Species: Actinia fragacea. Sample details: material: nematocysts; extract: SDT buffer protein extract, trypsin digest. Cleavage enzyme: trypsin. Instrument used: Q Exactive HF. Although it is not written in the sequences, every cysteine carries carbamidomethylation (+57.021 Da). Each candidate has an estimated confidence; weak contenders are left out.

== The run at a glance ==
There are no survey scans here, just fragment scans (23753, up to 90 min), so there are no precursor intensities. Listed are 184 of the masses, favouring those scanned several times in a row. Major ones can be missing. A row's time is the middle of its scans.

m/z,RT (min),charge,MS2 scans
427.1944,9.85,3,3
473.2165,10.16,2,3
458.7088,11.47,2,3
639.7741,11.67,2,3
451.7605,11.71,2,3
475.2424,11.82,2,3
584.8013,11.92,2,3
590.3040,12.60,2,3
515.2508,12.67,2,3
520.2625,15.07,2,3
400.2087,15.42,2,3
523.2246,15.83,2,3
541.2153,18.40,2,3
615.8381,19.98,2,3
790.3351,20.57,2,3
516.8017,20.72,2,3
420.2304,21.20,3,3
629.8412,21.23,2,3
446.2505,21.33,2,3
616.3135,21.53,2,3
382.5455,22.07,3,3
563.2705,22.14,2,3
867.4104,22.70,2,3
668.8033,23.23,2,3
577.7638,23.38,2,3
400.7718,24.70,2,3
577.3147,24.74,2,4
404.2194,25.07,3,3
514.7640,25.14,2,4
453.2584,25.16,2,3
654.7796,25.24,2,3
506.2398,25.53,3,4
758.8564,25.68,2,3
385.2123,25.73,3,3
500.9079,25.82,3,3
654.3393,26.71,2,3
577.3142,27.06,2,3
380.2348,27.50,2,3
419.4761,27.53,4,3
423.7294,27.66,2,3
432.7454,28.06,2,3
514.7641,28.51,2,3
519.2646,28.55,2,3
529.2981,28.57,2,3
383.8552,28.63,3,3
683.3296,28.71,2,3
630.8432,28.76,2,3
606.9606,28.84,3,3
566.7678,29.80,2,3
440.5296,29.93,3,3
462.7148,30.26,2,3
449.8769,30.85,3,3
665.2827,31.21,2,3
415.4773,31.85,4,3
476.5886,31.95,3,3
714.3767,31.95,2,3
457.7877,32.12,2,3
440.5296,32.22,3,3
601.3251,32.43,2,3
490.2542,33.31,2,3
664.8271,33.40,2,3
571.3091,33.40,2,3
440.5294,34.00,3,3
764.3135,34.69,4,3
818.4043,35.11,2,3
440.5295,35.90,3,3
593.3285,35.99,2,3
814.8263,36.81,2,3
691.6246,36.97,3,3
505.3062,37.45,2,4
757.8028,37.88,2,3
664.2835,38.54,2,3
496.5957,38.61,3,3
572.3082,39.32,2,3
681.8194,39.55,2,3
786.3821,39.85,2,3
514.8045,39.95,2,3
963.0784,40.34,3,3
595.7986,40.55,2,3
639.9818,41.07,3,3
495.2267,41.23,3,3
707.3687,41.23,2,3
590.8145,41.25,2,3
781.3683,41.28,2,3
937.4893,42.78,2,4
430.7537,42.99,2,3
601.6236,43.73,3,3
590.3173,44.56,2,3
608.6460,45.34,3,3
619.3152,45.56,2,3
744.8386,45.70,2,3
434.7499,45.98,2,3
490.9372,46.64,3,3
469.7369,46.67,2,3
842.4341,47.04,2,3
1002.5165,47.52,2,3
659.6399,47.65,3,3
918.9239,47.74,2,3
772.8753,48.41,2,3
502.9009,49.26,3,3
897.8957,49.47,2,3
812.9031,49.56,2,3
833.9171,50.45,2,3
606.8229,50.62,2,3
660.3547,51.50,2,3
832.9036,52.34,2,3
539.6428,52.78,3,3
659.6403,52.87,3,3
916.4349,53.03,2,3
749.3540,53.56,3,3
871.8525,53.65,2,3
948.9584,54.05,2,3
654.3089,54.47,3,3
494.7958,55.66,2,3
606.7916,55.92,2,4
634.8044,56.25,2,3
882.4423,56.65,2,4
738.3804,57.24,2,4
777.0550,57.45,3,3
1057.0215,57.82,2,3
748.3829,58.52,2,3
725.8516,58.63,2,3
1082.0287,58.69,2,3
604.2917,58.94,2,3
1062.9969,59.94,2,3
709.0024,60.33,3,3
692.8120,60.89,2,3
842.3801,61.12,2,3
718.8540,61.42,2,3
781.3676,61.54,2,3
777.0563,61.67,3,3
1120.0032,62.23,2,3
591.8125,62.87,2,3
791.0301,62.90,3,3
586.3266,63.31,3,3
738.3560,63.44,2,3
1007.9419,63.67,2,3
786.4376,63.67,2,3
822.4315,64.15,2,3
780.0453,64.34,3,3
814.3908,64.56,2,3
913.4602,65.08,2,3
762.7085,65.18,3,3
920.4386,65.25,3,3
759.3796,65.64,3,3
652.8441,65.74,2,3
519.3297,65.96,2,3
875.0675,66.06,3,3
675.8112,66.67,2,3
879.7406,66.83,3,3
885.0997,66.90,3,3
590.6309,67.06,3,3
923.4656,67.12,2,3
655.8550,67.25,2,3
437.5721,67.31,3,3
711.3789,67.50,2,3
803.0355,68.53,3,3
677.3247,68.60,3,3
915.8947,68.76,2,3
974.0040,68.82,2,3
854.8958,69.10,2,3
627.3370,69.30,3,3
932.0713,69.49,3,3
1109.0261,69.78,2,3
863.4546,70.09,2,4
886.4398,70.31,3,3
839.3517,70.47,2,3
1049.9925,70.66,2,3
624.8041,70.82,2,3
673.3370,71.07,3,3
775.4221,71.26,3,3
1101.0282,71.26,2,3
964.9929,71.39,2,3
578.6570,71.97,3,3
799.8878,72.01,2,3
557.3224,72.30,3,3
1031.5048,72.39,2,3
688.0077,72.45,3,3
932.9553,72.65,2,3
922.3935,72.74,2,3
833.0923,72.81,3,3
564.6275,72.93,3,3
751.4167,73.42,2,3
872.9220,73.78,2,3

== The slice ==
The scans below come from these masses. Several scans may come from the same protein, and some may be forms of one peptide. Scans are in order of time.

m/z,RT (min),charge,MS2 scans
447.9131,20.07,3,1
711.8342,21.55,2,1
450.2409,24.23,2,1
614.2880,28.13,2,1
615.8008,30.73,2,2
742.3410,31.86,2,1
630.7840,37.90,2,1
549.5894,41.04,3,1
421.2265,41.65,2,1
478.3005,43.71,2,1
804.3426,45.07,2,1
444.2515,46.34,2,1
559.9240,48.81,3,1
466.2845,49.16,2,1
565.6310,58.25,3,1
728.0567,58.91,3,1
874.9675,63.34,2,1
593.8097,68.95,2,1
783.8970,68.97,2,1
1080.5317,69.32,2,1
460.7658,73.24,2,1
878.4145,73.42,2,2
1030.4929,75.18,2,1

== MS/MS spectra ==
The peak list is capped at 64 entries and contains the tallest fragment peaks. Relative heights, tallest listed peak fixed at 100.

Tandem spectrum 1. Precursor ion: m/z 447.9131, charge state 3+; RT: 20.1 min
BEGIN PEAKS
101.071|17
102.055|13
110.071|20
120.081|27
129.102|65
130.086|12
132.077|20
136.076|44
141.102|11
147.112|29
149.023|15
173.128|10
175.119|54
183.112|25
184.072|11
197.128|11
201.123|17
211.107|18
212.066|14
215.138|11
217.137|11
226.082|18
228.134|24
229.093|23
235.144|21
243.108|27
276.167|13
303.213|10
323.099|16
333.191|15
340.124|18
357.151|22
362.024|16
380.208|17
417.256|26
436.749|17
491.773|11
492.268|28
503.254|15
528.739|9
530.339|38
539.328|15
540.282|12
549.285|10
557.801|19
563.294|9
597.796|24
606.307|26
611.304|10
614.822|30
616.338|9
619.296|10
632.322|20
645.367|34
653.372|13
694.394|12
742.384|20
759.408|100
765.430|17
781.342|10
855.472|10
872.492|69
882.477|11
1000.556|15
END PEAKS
Top hit: QVNQIRQYHR
Probability correct: 90%
Not ruled out: none
What each peak is:
759.41  y5
872.49  y6
175.12  y1
136.08  imm(Y)
492.27  y7-NH3(2+)
228.13  b2
110.07  imm(H)
742.38  y5-NH3
557.80  y8(2+)
211.11  b2-NH3
101.07  a1
380.21  y5(2+)
436.75  y6(2+)
1000.56  y7
855.47  y6-NH3
549.29  y8-NH3(2+)

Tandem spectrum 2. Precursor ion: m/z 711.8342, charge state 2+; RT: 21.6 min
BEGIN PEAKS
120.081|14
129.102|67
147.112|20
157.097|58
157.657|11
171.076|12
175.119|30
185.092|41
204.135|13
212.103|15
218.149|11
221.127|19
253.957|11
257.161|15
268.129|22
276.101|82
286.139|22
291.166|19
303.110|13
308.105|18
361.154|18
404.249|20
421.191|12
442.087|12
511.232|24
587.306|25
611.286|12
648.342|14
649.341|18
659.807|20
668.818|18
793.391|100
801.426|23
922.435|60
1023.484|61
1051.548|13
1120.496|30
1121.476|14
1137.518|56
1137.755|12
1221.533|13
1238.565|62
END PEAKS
Top hit: SPTNTEGSNNFVR
Probability correct: 99%
Not ruled out: none
What each peak is:
793.39  y7
1238.57  y11
1023.48  y9
922.44  y8
157.10  a2
1137.52  y10
185.09  b2
1120.50  y10-NH3
175.12  y1
268.13  b3-H2O
286.14  b3
659.81  y12-NH3(2+)
649.34  y5
257.16  y2-NH3
120.08  imm(F)

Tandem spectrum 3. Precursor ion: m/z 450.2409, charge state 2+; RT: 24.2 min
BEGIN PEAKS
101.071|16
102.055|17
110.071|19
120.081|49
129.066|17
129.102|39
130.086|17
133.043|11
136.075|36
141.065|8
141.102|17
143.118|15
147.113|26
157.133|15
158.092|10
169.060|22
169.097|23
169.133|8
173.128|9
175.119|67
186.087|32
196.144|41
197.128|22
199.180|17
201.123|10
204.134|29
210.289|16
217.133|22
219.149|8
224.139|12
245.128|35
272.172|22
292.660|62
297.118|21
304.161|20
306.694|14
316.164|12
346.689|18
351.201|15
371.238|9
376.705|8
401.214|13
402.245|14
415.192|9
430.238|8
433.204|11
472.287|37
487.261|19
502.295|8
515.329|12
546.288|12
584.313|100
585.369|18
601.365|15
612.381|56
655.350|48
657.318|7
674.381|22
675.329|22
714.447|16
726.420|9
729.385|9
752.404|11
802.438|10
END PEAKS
Top hit: FPAPGPTGR
Probability correct: 99%
Not ruled out: none
What each peak is:
584.31  y6
175.12  y1
292.66  y6(2+)
120.08  imm(F)
655.35  y7
245.13  b2
217.13  a2
487.26  y5
316.16  b3
752.40  y8
158.09  y1-NH3
430.24  y4
376.71  y8(2+)

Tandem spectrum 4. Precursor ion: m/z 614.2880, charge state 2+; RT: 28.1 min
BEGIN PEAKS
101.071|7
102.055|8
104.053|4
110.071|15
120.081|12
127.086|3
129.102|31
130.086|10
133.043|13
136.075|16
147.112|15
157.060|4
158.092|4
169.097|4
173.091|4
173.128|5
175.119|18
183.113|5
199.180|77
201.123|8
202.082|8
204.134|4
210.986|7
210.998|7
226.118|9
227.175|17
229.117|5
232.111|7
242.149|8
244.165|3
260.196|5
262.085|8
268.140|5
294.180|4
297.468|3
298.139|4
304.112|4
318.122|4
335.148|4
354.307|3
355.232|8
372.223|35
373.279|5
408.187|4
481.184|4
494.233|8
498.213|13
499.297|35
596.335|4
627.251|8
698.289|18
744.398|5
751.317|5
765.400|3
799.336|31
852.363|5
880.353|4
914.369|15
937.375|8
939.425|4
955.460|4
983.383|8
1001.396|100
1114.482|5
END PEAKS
Top hit: LISDTAEYCR
Probability correct: 99%
Not ruled out: none
What each peak is:
1001.40  y8
199.18  a2
799.34  y6
175.12  y1
698.29  y5
227.18  b2
136.08  imm(Y)
914.37  y7
498.21  y3
133.04  imm(C(cam))
627.25  y4
201.12  int IS
983.38  y8-H2O
102.06  imm(E)
173.13  int IS-CO
1114.48  y9
183.11  int IS-H2O
158.09  y1-NH3
173.09  int TA
335.15  y2
318.12  y2-NH3
304.11  int SDT
481.18  y3-NH3

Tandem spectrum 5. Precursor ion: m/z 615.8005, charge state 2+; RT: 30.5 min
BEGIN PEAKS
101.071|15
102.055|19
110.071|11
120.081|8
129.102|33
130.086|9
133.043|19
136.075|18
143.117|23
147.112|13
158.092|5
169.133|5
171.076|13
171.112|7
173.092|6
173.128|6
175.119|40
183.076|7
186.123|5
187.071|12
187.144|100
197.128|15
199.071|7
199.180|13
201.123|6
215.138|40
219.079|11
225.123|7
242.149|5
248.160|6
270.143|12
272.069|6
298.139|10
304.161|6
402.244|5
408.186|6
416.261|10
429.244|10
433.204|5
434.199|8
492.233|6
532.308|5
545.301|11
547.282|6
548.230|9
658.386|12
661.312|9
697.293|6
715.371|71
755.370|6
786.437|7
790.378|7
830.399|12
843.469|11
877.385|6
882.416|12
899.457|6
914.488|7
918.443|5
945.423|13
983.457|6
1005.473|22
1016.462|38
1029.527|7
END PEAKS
Top hit: TLADDPALSGDR
Probability correct: 99%
Not ruled out: none
What each peak is:
187.14  a2
715.37  y7
215.14  b2
175.12  y1
1016.46  y10
197.13  b2-H2O
945.42  y9
187.07  int AD
830.40  y8
434.20  y4
547.28  y5
173.13  int LS-CO
201.12  int LS
158.09  y1-NH3

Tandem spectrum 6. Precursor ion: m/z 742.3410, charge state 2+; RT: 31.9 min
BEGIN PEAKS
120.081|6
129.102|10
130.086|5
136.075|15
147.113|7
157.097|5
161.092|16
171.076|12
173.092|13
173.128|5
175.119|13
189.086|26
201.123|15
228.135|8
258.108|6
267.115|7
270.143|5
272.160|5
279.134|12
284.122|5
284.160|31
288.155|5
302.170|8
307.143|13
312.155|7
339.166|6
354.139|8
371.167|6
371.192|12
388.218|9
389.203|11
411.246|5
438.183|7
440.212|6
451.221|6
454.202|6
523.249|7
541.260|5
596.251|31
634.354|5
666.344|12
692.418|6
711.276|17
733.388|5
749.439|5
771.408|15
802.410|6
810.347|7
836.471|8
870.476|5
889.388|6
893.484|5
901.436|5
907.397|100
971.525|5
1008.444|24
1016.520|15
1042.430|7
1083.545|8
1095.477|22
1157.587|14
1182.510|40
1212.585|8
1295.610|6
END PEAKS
Top hit: TSLSSTPVDGTMCK
Probability correct: 99%
Not ruled out: none
What each peak is:
907.40  y8
1182.51  y11
284.16  b3-H2O
596.25  y5
189.09  b2
1008.44  y9
1095.48  y10
711.28  y6
161.09  a2
201.12  int SL
307.14  y2
371.19  b4-H2O
171.08  b2-H2O
389.20  b4
129.10  y1-H2O
302.17  b3
312.16  int PVD
147.11  y1
810.35  y7
438.18  y3
454.20  y8(2+)
889.39  y8-H2O
270.14  int SLS-H2O
288.16  int SLS
173.13  int SL-CO
130.09  y1-NH3

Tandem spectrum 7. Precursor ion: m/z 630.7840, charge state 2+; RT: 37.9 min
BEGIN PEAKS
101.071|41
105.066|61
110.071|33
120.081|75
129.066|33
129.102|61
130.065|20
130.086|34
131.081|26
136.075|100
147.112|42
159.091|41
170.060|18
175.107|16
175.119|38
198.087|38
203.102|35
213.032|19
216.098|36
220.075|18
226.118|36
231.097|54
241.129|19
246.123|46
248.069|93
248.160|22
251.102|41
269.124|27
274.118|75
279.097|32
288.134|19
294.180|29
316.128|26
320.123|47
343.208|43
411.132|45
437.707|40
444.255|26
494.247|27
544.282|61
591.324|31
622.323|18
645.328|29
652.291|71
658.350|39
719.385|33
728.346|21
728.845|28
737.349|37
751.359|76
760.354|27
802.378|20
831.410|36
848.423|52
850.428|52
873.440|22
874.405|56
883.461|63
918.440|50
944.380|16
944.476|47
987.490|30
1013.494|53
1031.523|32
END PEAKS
Top hit: SCYVVGGEDFK
Probability correct: 99%
Not ruled out: none
What each peak is:
136.08  imm(Y)
248.07  b2
751.36  y7
120.08  imm(F)
652.29  y6
129.10  y1-H2O
1013.49  y9
850.43  y8
411.13  b3
147.11  y1
130.09  y1-NH3
294.18  y2
220.08  a2
Apparently also in the isolation window: SWLHDTLCTK (2+, m/z 630.81): y2 248.16, b2 274.12, y5 622.32, y6 737.35, y7 874.41, y8 987.49

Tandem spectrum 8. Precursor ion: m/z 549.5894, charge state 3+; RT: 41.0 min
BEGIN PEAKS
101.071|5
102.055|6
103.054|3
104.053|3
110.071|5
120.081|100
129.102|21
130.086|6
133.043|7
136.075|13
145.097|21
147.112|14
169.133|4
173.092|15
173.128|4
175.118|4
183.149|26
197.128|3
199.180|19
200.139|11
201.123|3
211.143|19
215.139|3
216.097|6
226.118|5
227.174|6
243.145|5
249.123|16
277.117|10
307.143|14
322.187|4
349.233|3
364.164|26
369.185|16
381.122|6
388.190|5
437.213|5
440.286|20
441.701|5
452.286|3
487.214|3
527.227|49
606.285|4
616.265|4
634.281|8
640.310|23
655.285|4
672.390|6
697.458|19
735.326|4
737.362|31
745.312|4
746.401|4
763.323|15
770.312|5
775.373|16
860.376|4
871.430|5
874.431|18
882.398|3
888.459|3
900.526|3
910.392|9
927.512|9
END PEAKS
Top hit: FENKDEFPLYGCK
Probability correct: 99%
Not ruled out: none
What each peak is:
120.08  imm(F)
527.23  y4
737.36  y6
183.15  int PL-CO
364.16  y3
640.31  y5
129.10  y1-H2O
211.14  int PL
249.12  a2
369.19  y6(2+)
763.32  b6
307.14  y2
147.11  y1
136.08  imm(Y)
277.12  b2
910.39  b7
634.28  b5
133.04  imm(C(cam))
130.09  y1-NH3
381.12  int YGC
102.06  imm(E)
243.15  int NK
745.31  b6-H2O
606.29  a5
735.33  a6
616.27  b5-H2O
882.40  a7
487.21  int ENKD

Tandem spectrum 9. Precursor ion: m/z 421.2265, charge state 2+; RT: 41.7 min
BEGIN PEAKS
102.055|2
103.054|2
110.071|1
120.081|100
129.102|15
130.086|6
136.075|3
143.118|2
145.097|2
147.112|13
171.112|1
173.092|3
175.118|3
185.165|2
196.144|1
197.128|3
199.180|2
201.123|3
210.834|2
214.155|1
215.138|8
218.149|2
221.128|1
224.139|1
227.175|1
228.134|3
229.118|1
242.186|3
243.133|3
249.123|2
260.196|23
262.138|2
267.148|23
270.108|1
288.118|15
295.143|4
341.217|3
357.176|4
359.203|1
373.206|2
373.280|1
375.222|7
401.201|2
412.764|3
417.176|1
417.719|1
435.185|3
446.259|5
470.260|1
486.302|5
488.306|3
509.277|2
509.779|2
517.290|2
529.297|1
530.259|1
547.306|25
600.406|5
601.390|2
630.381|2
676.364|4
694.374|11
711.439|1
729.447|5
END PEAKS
Top hit: FFTADLK
Probability correct: 99%
Not ruled out: none
What each peak is:
120.08  imm(F)
547.31  y5
267.15  a2
260.20  y2
288.12  int TAD
129.10  y1-H2O
147.11  y1
694.37  y6
375.22  y3
130.09  y1-NH3
446.26  y4
295.14  b2
676.36  y6-H2O
435.19  int FTAD
201.12  int DL-CO
173.09  int TA
242.19  y2-H2O
249.12  int FT
145.10  int TA-CO
401.20  int TADL
221.13  int FT-CO
529.30  y5-H2O
270.11  int TAD-H2O
229.12  int DL
Apparently also in the isolation window: LENLILK (2+, m/z 421.77): b2 243.13, b3 357.18, y3 373.28, b4 470.26, y5 600.41, y6 729.45

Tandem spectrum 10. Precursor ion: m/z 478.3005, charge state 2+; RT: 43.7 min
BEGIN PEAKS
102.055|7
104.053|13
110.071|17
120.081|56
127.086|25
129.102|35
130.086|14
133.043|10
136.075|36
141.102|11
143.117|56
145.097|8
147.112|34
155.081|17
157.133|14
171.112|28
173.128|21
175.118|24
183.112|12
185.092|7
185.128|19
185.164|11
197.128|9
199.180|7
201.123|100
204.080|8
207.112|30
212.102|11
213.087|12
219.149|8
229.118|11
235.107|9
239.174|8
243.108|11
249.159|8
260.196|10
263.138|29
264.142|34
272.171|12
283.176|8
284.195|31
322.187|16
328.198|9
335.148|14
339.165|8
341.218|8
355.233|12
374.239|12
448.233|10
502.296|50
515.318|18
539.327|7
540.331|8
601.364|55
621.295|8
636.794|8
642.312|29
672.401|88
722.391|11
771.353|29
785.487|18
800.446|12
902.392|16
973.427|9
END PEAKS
Top hit: GLIAVGANLK
Probability correct: 99%
Not ruled out: none
What each peak is:
672.40  y7
143.12  a2
601.36  y6
502.30  y5
129.10  y1-H2O
147.11  y1
284.20  b3
171.11  b2
785.49  y8
130.09  y1-NH3
355.23  b4
374.24  y3
243.11  int GAN
260.20  y2
341.22  int IAVG

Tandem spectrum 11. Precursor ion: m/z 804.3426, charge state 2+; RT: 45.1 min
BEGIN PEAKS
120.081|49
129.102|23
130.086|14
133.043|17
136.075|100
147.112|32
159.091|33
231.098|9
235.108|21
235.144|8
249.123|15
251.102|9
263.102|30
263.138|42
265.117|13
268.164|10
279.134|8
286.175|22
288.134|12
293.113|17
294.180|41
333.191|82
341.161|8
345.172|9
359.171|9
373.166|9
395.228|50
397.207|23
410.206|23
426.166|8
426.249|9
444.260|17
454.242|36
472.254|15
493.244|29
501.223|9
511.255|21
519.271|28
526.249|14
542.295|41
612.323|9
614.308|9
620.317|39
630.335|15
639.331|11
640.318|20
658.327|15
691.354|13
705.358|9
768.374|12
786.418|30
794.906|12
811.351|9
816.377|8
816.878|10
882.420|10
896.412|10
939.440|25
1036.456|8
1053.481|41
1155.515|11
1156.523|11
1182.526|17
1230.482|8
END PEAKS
Top hit: FDYENGNELESYK
Probability correct: 90%
Not ruled out: none
What each peak is:
136.08  imm(Y)
120.08  imm(F)
1053.48  y9
147.11  y1
263.10  b2
939.44  y8
129.10  y1-H2O
397.21  y3
235.11  a2
1182.53  y10
130.09  y1-NH3
526.25  y4
768.37  y6
639.33  y5
882.42  y7
426.17  b3
1036.46  y9-NH3

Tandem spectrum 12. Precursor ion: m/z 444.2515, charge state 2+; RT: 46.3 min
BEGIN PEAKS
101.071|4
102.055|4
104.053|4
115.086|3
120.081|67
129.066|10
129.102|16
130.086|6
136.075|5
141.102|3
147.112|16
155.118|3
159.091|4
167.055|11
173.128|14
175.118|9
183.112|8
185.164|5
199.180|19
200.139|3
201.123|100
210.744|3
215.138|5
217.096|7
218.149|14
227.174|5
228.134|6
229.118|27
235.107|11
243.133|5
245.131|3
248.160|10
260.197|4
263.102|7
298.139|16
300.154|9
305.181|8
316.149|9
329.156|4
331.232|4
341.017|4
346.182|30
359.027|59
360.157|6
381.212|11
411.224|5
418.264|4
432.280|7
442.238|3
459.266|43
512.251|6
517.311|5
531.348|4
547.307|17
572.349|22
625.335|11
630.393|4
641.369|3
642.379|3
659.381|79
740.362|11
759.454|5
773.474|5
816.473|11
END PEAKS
Top hit: DLSLLGNR
Probability correct: 95%
Not ruled out: none
What each peak is:
201.12  a2
659.38  y6
459.27  y4
346.18  y3
229.12  b2
572.35  y5
199.18  int LL-CO
298.14  b3-H2O
175.12  y1
316.15  b3
411.22  b4-H2O
227.17  int LL
329.16  y3-NH3
442.24  y4-NH3
641.37  y6-H2O

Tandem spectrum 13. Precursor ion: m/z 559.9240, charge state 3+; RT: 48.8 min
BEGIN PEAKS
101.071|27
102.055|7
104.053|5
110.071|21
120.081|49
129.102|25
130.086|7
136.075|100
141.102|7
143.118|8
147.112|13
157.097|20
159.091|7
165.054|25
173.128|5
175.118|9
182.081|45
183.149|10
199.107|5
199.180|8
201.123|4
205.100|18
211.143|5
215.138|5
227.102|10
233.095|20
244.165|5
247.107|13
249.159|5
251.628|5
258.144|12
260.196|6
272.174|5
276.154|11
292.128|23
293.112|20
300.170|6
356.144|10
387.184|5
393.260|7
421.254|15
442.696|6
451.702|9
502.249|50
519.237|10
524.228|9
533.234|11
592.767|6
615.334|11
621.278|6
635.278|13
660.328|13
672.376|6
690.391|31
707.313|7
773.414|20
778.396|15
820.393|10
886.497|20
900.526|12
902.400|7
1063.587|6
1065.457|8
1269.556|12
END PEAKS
Top hit: none found

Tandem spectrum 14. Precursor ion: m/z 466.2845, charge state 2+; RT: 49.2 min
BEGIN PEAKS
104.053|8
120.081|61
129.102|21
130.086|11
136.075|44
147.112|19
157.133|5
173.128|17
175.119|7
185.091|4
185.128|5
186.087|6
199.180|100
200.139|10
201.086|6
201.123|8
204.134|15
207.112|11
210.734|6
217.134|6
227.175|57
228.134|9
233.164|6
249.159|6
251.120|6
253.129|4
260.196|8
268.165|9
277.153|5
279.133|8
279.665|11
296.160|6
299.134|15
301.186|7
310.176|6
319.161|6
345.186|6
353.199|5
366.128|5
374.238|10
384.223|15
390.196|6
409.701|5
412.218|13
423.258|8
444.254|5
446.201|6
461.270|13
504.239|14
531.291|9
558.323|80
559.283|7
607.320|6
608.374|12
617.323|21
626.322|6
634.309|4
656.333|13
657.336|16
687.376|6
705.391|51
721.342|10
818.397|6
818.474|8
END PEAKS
Top hit: LLFPSNIK
Probability correct: 99%
Not ruled out: none
What each peak is:
199.18  a2
558.32  b5
120.08  imm(F)
227.18  b2
705.39  y6
129.10  y1-H2O
147.11  y1
299.13  int PSN
461.27  y4
412.22  int PSNI
130.09  y1-NH3
279.67  y5(2+)
200.14  int NI-CO
374.24  b3
228.13  int NI
818.47  y7
260.20  y2
687.38  y6-H2O
446.20  int FPSN
353.20  y6(2+)
185.09  int PS

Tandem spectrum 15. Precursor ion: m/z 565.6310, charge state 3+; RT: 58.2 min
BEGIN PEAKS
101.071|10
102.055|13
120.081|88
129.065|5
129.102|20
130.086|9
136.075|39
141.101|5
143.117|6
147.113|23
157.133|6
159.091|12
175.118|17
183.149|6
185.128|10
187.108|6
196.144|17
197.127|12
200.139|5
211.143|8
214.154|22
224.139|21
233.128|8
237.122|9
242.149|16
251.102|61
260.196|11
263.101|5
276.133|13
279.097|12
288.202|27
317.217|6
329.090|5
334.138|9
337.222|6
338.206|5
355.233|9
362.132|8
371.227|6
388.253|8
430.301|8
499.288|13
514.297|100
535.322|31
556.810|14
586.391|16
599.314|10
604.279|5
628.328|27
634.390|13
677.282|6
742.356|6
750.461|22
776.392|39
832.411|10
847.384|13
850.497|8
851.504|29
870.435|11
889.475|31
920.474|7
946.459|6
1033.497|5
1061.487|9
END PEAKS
Top hit: KAEGLEFGNDVFQIK
Probability correct: 99%
Not ruled out: none
What each peak is:
120.08  imm(F)
535.32  y4
628.33  b6
147.11  y1
129.10  y1-H2O
634.39  y5
499.29  b5
102.06  imm(E)
260.20  y2
832.41  b8
101.07  imm(Q)
334.14  int EFG
1061.49  b10
130.09  y1-NH3
388.25  y3
920.47  y8
946.46  b9
371.23  y3-NH3
200.14  b2
1033.50  a10

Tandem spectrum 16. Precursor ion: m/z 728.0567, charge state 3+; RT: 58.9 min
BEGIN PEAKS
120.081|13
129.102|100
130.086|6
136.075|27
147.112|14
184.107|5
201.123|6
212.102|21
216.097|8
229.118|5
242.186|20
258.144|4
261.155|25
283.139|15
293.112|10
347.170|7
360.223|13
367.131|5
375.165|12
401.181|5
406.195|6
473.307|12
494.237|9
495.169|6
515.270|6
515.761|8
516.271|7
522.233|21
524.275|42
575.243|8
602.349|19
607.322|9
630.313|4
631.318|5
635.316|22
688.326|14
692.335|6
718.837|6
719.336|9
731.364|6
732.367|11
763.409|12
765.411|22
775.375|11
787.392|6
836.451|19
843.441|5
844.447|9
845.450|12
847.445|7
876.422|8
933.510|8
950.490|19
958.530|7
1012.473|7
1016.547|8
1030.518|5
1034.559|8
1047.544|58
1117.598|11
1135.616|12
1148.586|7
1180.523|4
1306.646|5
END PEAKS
Top hit: LKPGGYFIGTTPNAYELVNK
Probability correct: 99%
Not ruled out: none
What each peak is:
129.10  y1-H2O
1047.54  y9
524.28  y9(2+)
136.08  imm(Y)
261.16  y2
635.32  int PGGYFI
765.41  y6
522.23  int PGGYF
212.10  int PN
242.19  b2
836.45  y7
602.35  y5
950.49  y8
283.14  int PNA
147.11  y1
688.33  int PNAYEL
360.22  y3
120.08  imm(F)
763.41  b7
473.31  y4
1135.62  b11
375.17  int PGGY
1117.60  b11-H2O
293.11  int YE
933.51  b9
575.24  int PNAYE
1016.55  b10-H2O
515.76  y9-NH3(2+)
1034.56  b10
1148.59  y10
130.09  y1-NH3
515.27  y9-H2O(2+)
406.20  int YEL
184.11  int PN-CO
1030.52  y9-NH3

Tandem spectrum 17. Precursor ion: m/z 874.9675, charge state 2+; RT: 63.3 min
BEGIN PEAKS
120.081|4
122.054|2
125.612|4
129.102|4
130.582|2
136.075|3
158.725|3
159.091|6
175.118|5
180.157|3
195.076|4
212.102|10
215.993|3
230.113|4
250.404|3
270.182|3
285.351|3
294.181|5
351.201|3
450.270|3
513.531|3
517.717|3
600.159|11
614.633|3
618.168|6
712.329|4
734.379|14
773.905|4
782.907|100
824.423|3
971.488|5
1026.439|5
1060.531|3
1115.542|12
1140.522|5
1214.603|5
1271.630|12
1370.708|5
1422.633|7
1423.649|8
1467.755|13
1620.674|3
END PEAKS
Top hit: ALPPVGVGSFYGVTQTR
Probability correct: 99%
Not ruled out: none
What each peak is:
782.91  y15(2+)
734.38  y14(2+)
1467.76  y14
1271.63  y12
1115.54  y10
212.10  int TQ-H2O
294.18  int PPV
175.12  y1
1370.71  y13
1214.60  y11
971.49  y8
120.08  imm(F)
230.11  int TQ
773.91  y15-H2O(2+)
824.42  y7
136.08  imm(Y)
351.20  int PPVG
450.27  int PPVGV

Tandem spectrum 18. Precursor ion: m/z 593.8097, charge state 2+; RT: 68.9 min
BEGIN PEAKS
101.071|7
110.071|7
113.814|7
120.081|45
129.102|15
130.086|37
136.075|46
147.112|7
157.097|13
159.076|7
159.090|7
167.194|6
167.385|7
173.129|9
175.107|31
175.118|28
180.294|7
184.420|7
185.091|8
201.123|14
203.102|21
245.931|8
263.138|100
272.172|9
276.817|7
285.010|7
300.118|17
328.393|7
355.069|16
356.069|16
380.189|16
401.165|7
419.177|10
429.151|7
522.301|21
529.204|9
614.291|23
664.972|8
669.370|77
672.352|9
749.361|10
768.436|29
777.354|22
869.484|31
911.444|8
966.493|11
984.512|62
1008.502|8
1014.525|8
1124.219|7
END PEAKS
Top hit: TTDTVFSLFR
Probability correct: 99%
Not ruled out: none
What each peak is:
669.37  y5
984.51  y8
120.08  imm(F)
175.11  a2
869.48  y7
768.44  y6
175.12  y1
203.10  b2
522.30  y4
300.12  b3-H2O
201.12  int TV
966.49  y8-H2O
419.18  b4
173.13  int TV-CO
185.09  b2-H2O
401.17  b4-H2O

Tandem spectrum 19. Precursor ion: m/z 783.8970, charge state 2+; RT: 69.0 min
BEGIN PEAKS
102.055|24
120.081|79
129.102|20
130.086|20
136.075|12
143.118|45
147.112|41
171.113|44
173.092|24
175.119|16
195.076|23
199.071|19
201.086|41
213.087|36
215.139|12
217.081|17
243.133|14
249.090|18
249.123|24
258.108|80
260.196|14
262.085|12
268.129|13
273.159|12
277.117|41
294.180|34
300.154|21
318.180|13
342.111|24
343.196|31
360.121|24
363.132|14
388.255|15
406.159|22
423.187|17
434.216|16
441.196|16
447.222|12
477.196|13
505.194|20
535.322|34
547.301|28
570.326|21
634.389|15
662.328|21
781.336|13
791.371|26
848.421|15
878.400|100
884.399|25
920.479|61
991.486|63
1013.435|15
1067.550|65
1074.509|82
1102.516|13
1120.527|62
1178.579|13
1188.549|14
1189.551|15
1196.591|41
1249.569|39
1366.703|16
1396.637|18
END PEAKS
Against scan 15, this peptide measures about 128.09 Da lighter. Shared peaks include scan 15's y1, y2, y3, y4, y5 and y8.
Top hit: AEGLEFGNDVFQIK
Probability correct: 99%
Not ruled out: none
What each peak is:
258.11  b3
120.08  imm(F)
1067.55  y9
920.48  y8
147.11  y1
201.09  b2
1196.59  y10
535.32  y4
173.09  a2
102.06  imm(E)
300.15  int EGL
130.09  y1-NH3
129.10  y1-H2O
1366.70  y12
388.26  y3
634.39  y5
260.20  y2
1178.58  y10-H2O
447.22  int GLEF

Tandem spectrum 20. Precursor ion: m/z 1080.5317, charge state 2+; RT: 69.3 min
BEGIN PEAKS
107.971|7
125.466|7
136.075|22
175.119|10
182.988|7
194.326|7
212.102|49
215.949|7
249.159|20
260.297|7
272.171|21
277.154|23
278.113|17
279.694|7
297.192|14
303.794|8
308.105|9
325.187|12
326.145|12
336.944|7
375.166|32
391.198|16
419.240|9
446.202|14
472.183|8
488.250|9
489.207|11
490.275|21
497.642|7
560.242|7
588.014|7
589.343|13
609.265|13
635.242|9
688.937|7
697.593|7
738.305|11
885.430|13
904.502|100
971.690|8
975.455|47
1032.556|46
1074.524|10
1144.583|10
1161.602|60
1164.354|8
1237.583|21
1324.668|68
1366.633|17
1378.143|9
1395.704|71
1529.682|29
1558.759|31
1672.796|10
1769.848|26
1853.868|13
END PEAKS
Top hit: IYNPNYAYEQPAFVAFPR
Probability correct: 99%
Not ruled out: none
What each peak is:
904.50  y8
1395.70  y12
1324.67  y11
1161.60  y10
212.10  int NP
1032.56  y9
375.17  int YNP
1558.76  y13
1769.85  y15
277.15  b2
136.08  imm(Y)
490.28  y4
272.17  y2
249.16  a2
278.11  int YN
391.20  b3
446.20  int PNYA
589.34  y5
609.27  int PNYAY
885.43  y15(2+)
326.15  int NPN
489.21  int YNPN
738.31  int PNYAYE
1144.58  y10-NH3
175.12  y1
1672.80  y14
419.24  y3
488.25  b4
Apparently also in the isolation window: FCPAGVYEYVPLESGEGMR (2+, m/z 1080.99): b2 308.11, y9 975.46, y10 1074.52, y11 1237.58, y12 1366.63, y13 1529.68, y17 1853.87

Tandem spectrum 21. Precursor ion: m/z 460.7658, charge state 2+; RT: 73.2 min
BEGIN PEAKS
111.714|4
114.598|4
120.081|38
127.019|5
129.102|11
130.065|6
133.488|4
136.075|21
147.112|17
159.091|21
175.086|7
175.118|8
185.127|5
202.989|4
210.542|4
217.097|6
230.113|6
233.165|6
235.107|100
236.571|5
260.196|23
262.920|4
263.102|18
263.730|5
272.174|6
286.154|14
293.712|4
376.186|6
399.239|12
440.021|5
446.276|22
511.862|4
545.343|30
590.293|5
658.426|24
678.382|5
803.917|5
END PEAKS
Top hit: DFIVWLK
Probability correct: 99%
Not ruled out: none
What each peak is:
235.11  a2
120.08  imm(F)
545.34  y4
658.43  y5
260.20  y2
446.28  y3
159.09  imm(W)
263.10  b2
147.11  y1
286.15  int VW
399.24  int IVW
129.10  y1-H2O
376.19  b3

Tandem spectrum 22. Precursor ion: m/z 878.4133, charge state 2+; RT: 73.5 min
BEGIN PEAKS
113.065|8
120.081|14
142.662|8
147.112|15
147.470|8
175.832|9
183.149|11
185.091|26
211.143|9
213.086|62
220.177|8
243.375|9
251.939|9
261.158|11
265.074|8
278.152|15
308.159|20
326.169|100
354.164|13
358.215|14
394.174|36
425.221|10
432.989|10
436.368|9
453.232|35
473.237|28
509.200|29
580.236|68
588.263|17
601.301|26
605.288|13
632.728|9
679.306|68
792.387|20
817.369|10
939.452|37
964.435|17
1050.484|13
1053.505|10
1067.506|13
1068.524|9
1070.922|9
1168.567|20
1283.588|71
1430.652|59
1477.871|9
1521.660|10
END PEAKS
Top hit: DPLFDTQFIVADCSK
Probability correct: 99%
Not ruled out: none
What each peak is:
326.17  b3
1283.59  y11
679.31  y6
580.24  y5
213.09  b2
1430.65  y12
939.45  y8
394.17  y3
509.20  y4
473.24  b4
185.09  a2
1168.57  y10
308.16  b3-H2O
792.39  y7
964.44  b8
588.26  b5
147.11  y1
120.08  imm(F)
1067.51  y9
1050.48  y9-NH3
261.16  int LF
183.15  int PL-CO
817.37  b7
211.14  int PL

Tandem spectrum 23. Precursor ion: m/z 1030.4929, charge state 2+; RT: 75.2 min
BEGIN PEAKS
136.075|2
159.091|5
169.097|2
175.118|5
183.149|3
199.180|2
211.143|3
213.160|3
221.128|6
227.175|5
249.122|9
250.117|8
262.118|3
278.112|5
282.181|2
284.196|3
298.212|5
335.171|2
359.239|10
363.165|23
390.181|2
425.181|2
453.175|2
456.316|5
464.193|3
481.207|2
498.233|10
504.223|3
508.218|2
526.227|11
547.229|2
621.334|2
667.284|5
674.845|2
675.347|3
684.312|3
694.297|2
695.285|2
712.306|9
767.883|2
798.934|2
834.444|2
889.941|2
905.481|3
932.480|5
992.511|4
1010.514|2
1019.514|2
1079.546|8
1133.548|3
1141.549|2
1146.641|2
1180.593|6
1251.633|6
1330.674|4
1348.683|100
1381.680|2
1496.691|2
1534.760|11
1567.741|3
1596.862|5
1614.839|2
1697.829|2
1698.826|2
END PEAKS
Top hit: TFNYWPATSSANVFDLAR
Probability correct: 99%
Not ruled out: none
What each peak is:
1348.68  y13
363.17  b3
526.23  b4
1534.76  y14
359.24  y3
498.23  a4
712.31  b5
249.12  b2
1079.55  y10
250.12  int NY-CO
1180.59  y11
221.13  a2
1251.63  y12
278.11  int NY
159.09  imm(W)
175.12  y1
992.51  y9
1330.67  y13-H2O
464.19  int NYW
675.35  y13(2+)+i
684.31  a5
262.12  int FN
905.48  y8
508.22  b4-H2O
169.10  int PA
694.30  b5-H2O
136.08  imm(Y)
621.33  y5
767.88  y14(2+)
674.85  y13(2+)
1698.83  y15+i
695.29  b5-NH3
834.44  y7
335.17  a3
1697.83  y15
425.18  int FNY

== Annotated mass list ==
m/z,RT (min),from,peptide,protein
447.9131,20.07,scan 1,QVNQIRQYHR,a variant or close relative of E3 ubiquitin-protein ligase rnf213-alpha-like (A0A6P8H0F0)
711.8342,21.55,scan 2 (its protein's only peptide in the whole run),SPTNTEGSNNFVR,GPI transamidase component PIG-T-like (A0A6P8ICQ3) (rests on one peptide)
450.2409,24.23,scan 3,FPAPGPTGR,Uncharacterized protein LOC116298966 isoform X1 (A0A6P8I4C4)
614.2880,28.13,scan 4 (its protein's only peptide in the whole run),LISDTAEYCR,Probable acyl-CoA dehydrogenase 6 (A0A6P8IJ55) (rests on one peptide)
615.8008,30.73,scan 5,TLADDPALSGDR,E3 ubiquitin-protein ligase XIAP-like (A0A6P8HN91)
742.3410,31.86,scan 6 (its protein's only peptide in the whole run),TSLSSTPVDGTMCK,Uncharacterized protein LOC116304667 (A0A6P8ITF7) (rests on one peptide)
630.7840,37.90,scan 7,SCYVVGGEDFK,Serine-threonine kinase receptor-associated protein (A0A6P8H9N1)
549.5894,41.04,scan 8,FENKDEFPLYGCK,mRNA (guanine-N(7))-methyltransferase (A0A6P8HIP5)
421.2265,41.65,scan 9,FFTADLK,Uncharacterized protein LOC116305851 isoform X1 (A0A6P8IWC8)
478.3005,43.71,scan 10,GLIAVGANLK,Uncharacterized protein LOC116298900 (A0A6P8I7V3)
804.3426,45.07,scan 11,FDYENGNELESYK,Serine-threonine kinase receptor-associated protein (A0A6P8H9N1)
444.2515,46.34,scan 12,DLSLLGNR,E3 ubiquitin-protein ligase XIAP-like (A0A6P8HN91)
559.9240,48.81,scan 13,no label,-
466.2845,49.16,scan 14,LLFPSNIK,Uncharacterized protein LOC116298966 isoform X1 (A0A6P8I4C4)
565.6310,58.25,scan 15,KAEGLEFGNDVFQIK,mRNA (guanine-N(7))-methyltransferase (A0A6P8HIP5)
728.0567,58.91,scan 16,LKPGGYFIGTTPNAYELVNK,mRNA (guanine-N(7))-methyltransferase (A0A6P8HIP5)
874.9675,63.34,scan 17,ALPPVGVGSFYGVTQTR,Neurobeachin-like isoform X1 (A0A6P8HAS6)
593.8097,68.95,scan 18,TTDTVFSLFR,Neurobeachin-like isoform X1 (A0A6P8HAS6)
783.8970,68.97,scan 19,AEGLEFGNDVFQIK,mRNA (guanine-N(7))-methyltransferase (A0A6P8HIP5)
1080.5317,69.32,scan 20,IYNPNYAYEQPAFVAFPR,Uncharacterized protein LOC116298900 (A0A6P8I7V3)
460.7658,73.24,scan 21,DFIVWLK,E3 ubiquitin-protein ligase rnf213-alpha-like (A0A6P8H0F0)
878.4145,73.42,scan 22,DPLFDTQFIVADCSK,mRNA (guanine-N(7))-methyltransferase (A0A6P8HIP5)
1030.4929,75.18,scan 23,TFNYWPATSSANVFDLAR,E3 ubiquitin-protein ligase XIAP-like (A0A6P8HN91)

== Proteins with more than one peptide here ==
- Scans 1 and 21: 2 peptides of E3 ubiquitin-protein ligase rnf213-alpha-like (LOC116286743, A0A6P8H0F0, Actinia tenebrosa) or of its close relatives.
- Scans 3 and 14: 2 peptides of Uncharacterized protein LOC116298966 isoform X1 (LOC116298966, A0A6P8I4C4, Actinia tenebrosa). These scans cover residues 1000-1008 and 1209-1216 of its 1409 residues.
- Scans 5, 12 and 23: 3 peptides of E3 ubiquitin-protein ligase XIAP-like (LOC116293821, A0A6P8HN91, Actinia tenebrosa). These scans cover residues 133-140, 143-160 and 285-296 of its 313 residues.
- Scans 7 and 11: 2 peptides of Serine-threonine kinase receptor-associated protein (LOC116289445, A0A6P8H9N1, Actinia tenebrosa). These scans cover residues 236-246 and 250-262 of its 324 residues.
- Scans 8, 15, 16, 19 and 22: 5 peptides of mRNA (guanine-N(7))-methyltransferase (LOC116289651, A0A6P8HIP5, Actinia tenebrosa). These scans cover residues 183-197, 241-260 and 263-290 of its 548 residues.
- Scans 10 and 20: 2 peptides of Uncharacterized protein LOC116298900 (LOC116298900, A0A6P8I7V3, Actinia tenebrosa). These scans cover residues 61-78 and 259-268 of its 490 residues.
- Scans 17 and 18: 2 peptides of Neurobeachin-like isoform X1 (LOC116290635, A0A6P8HAS6, Actinia tenebrosa). These scans cover residues 914-923 and 2121-2137 of its 2800 residues.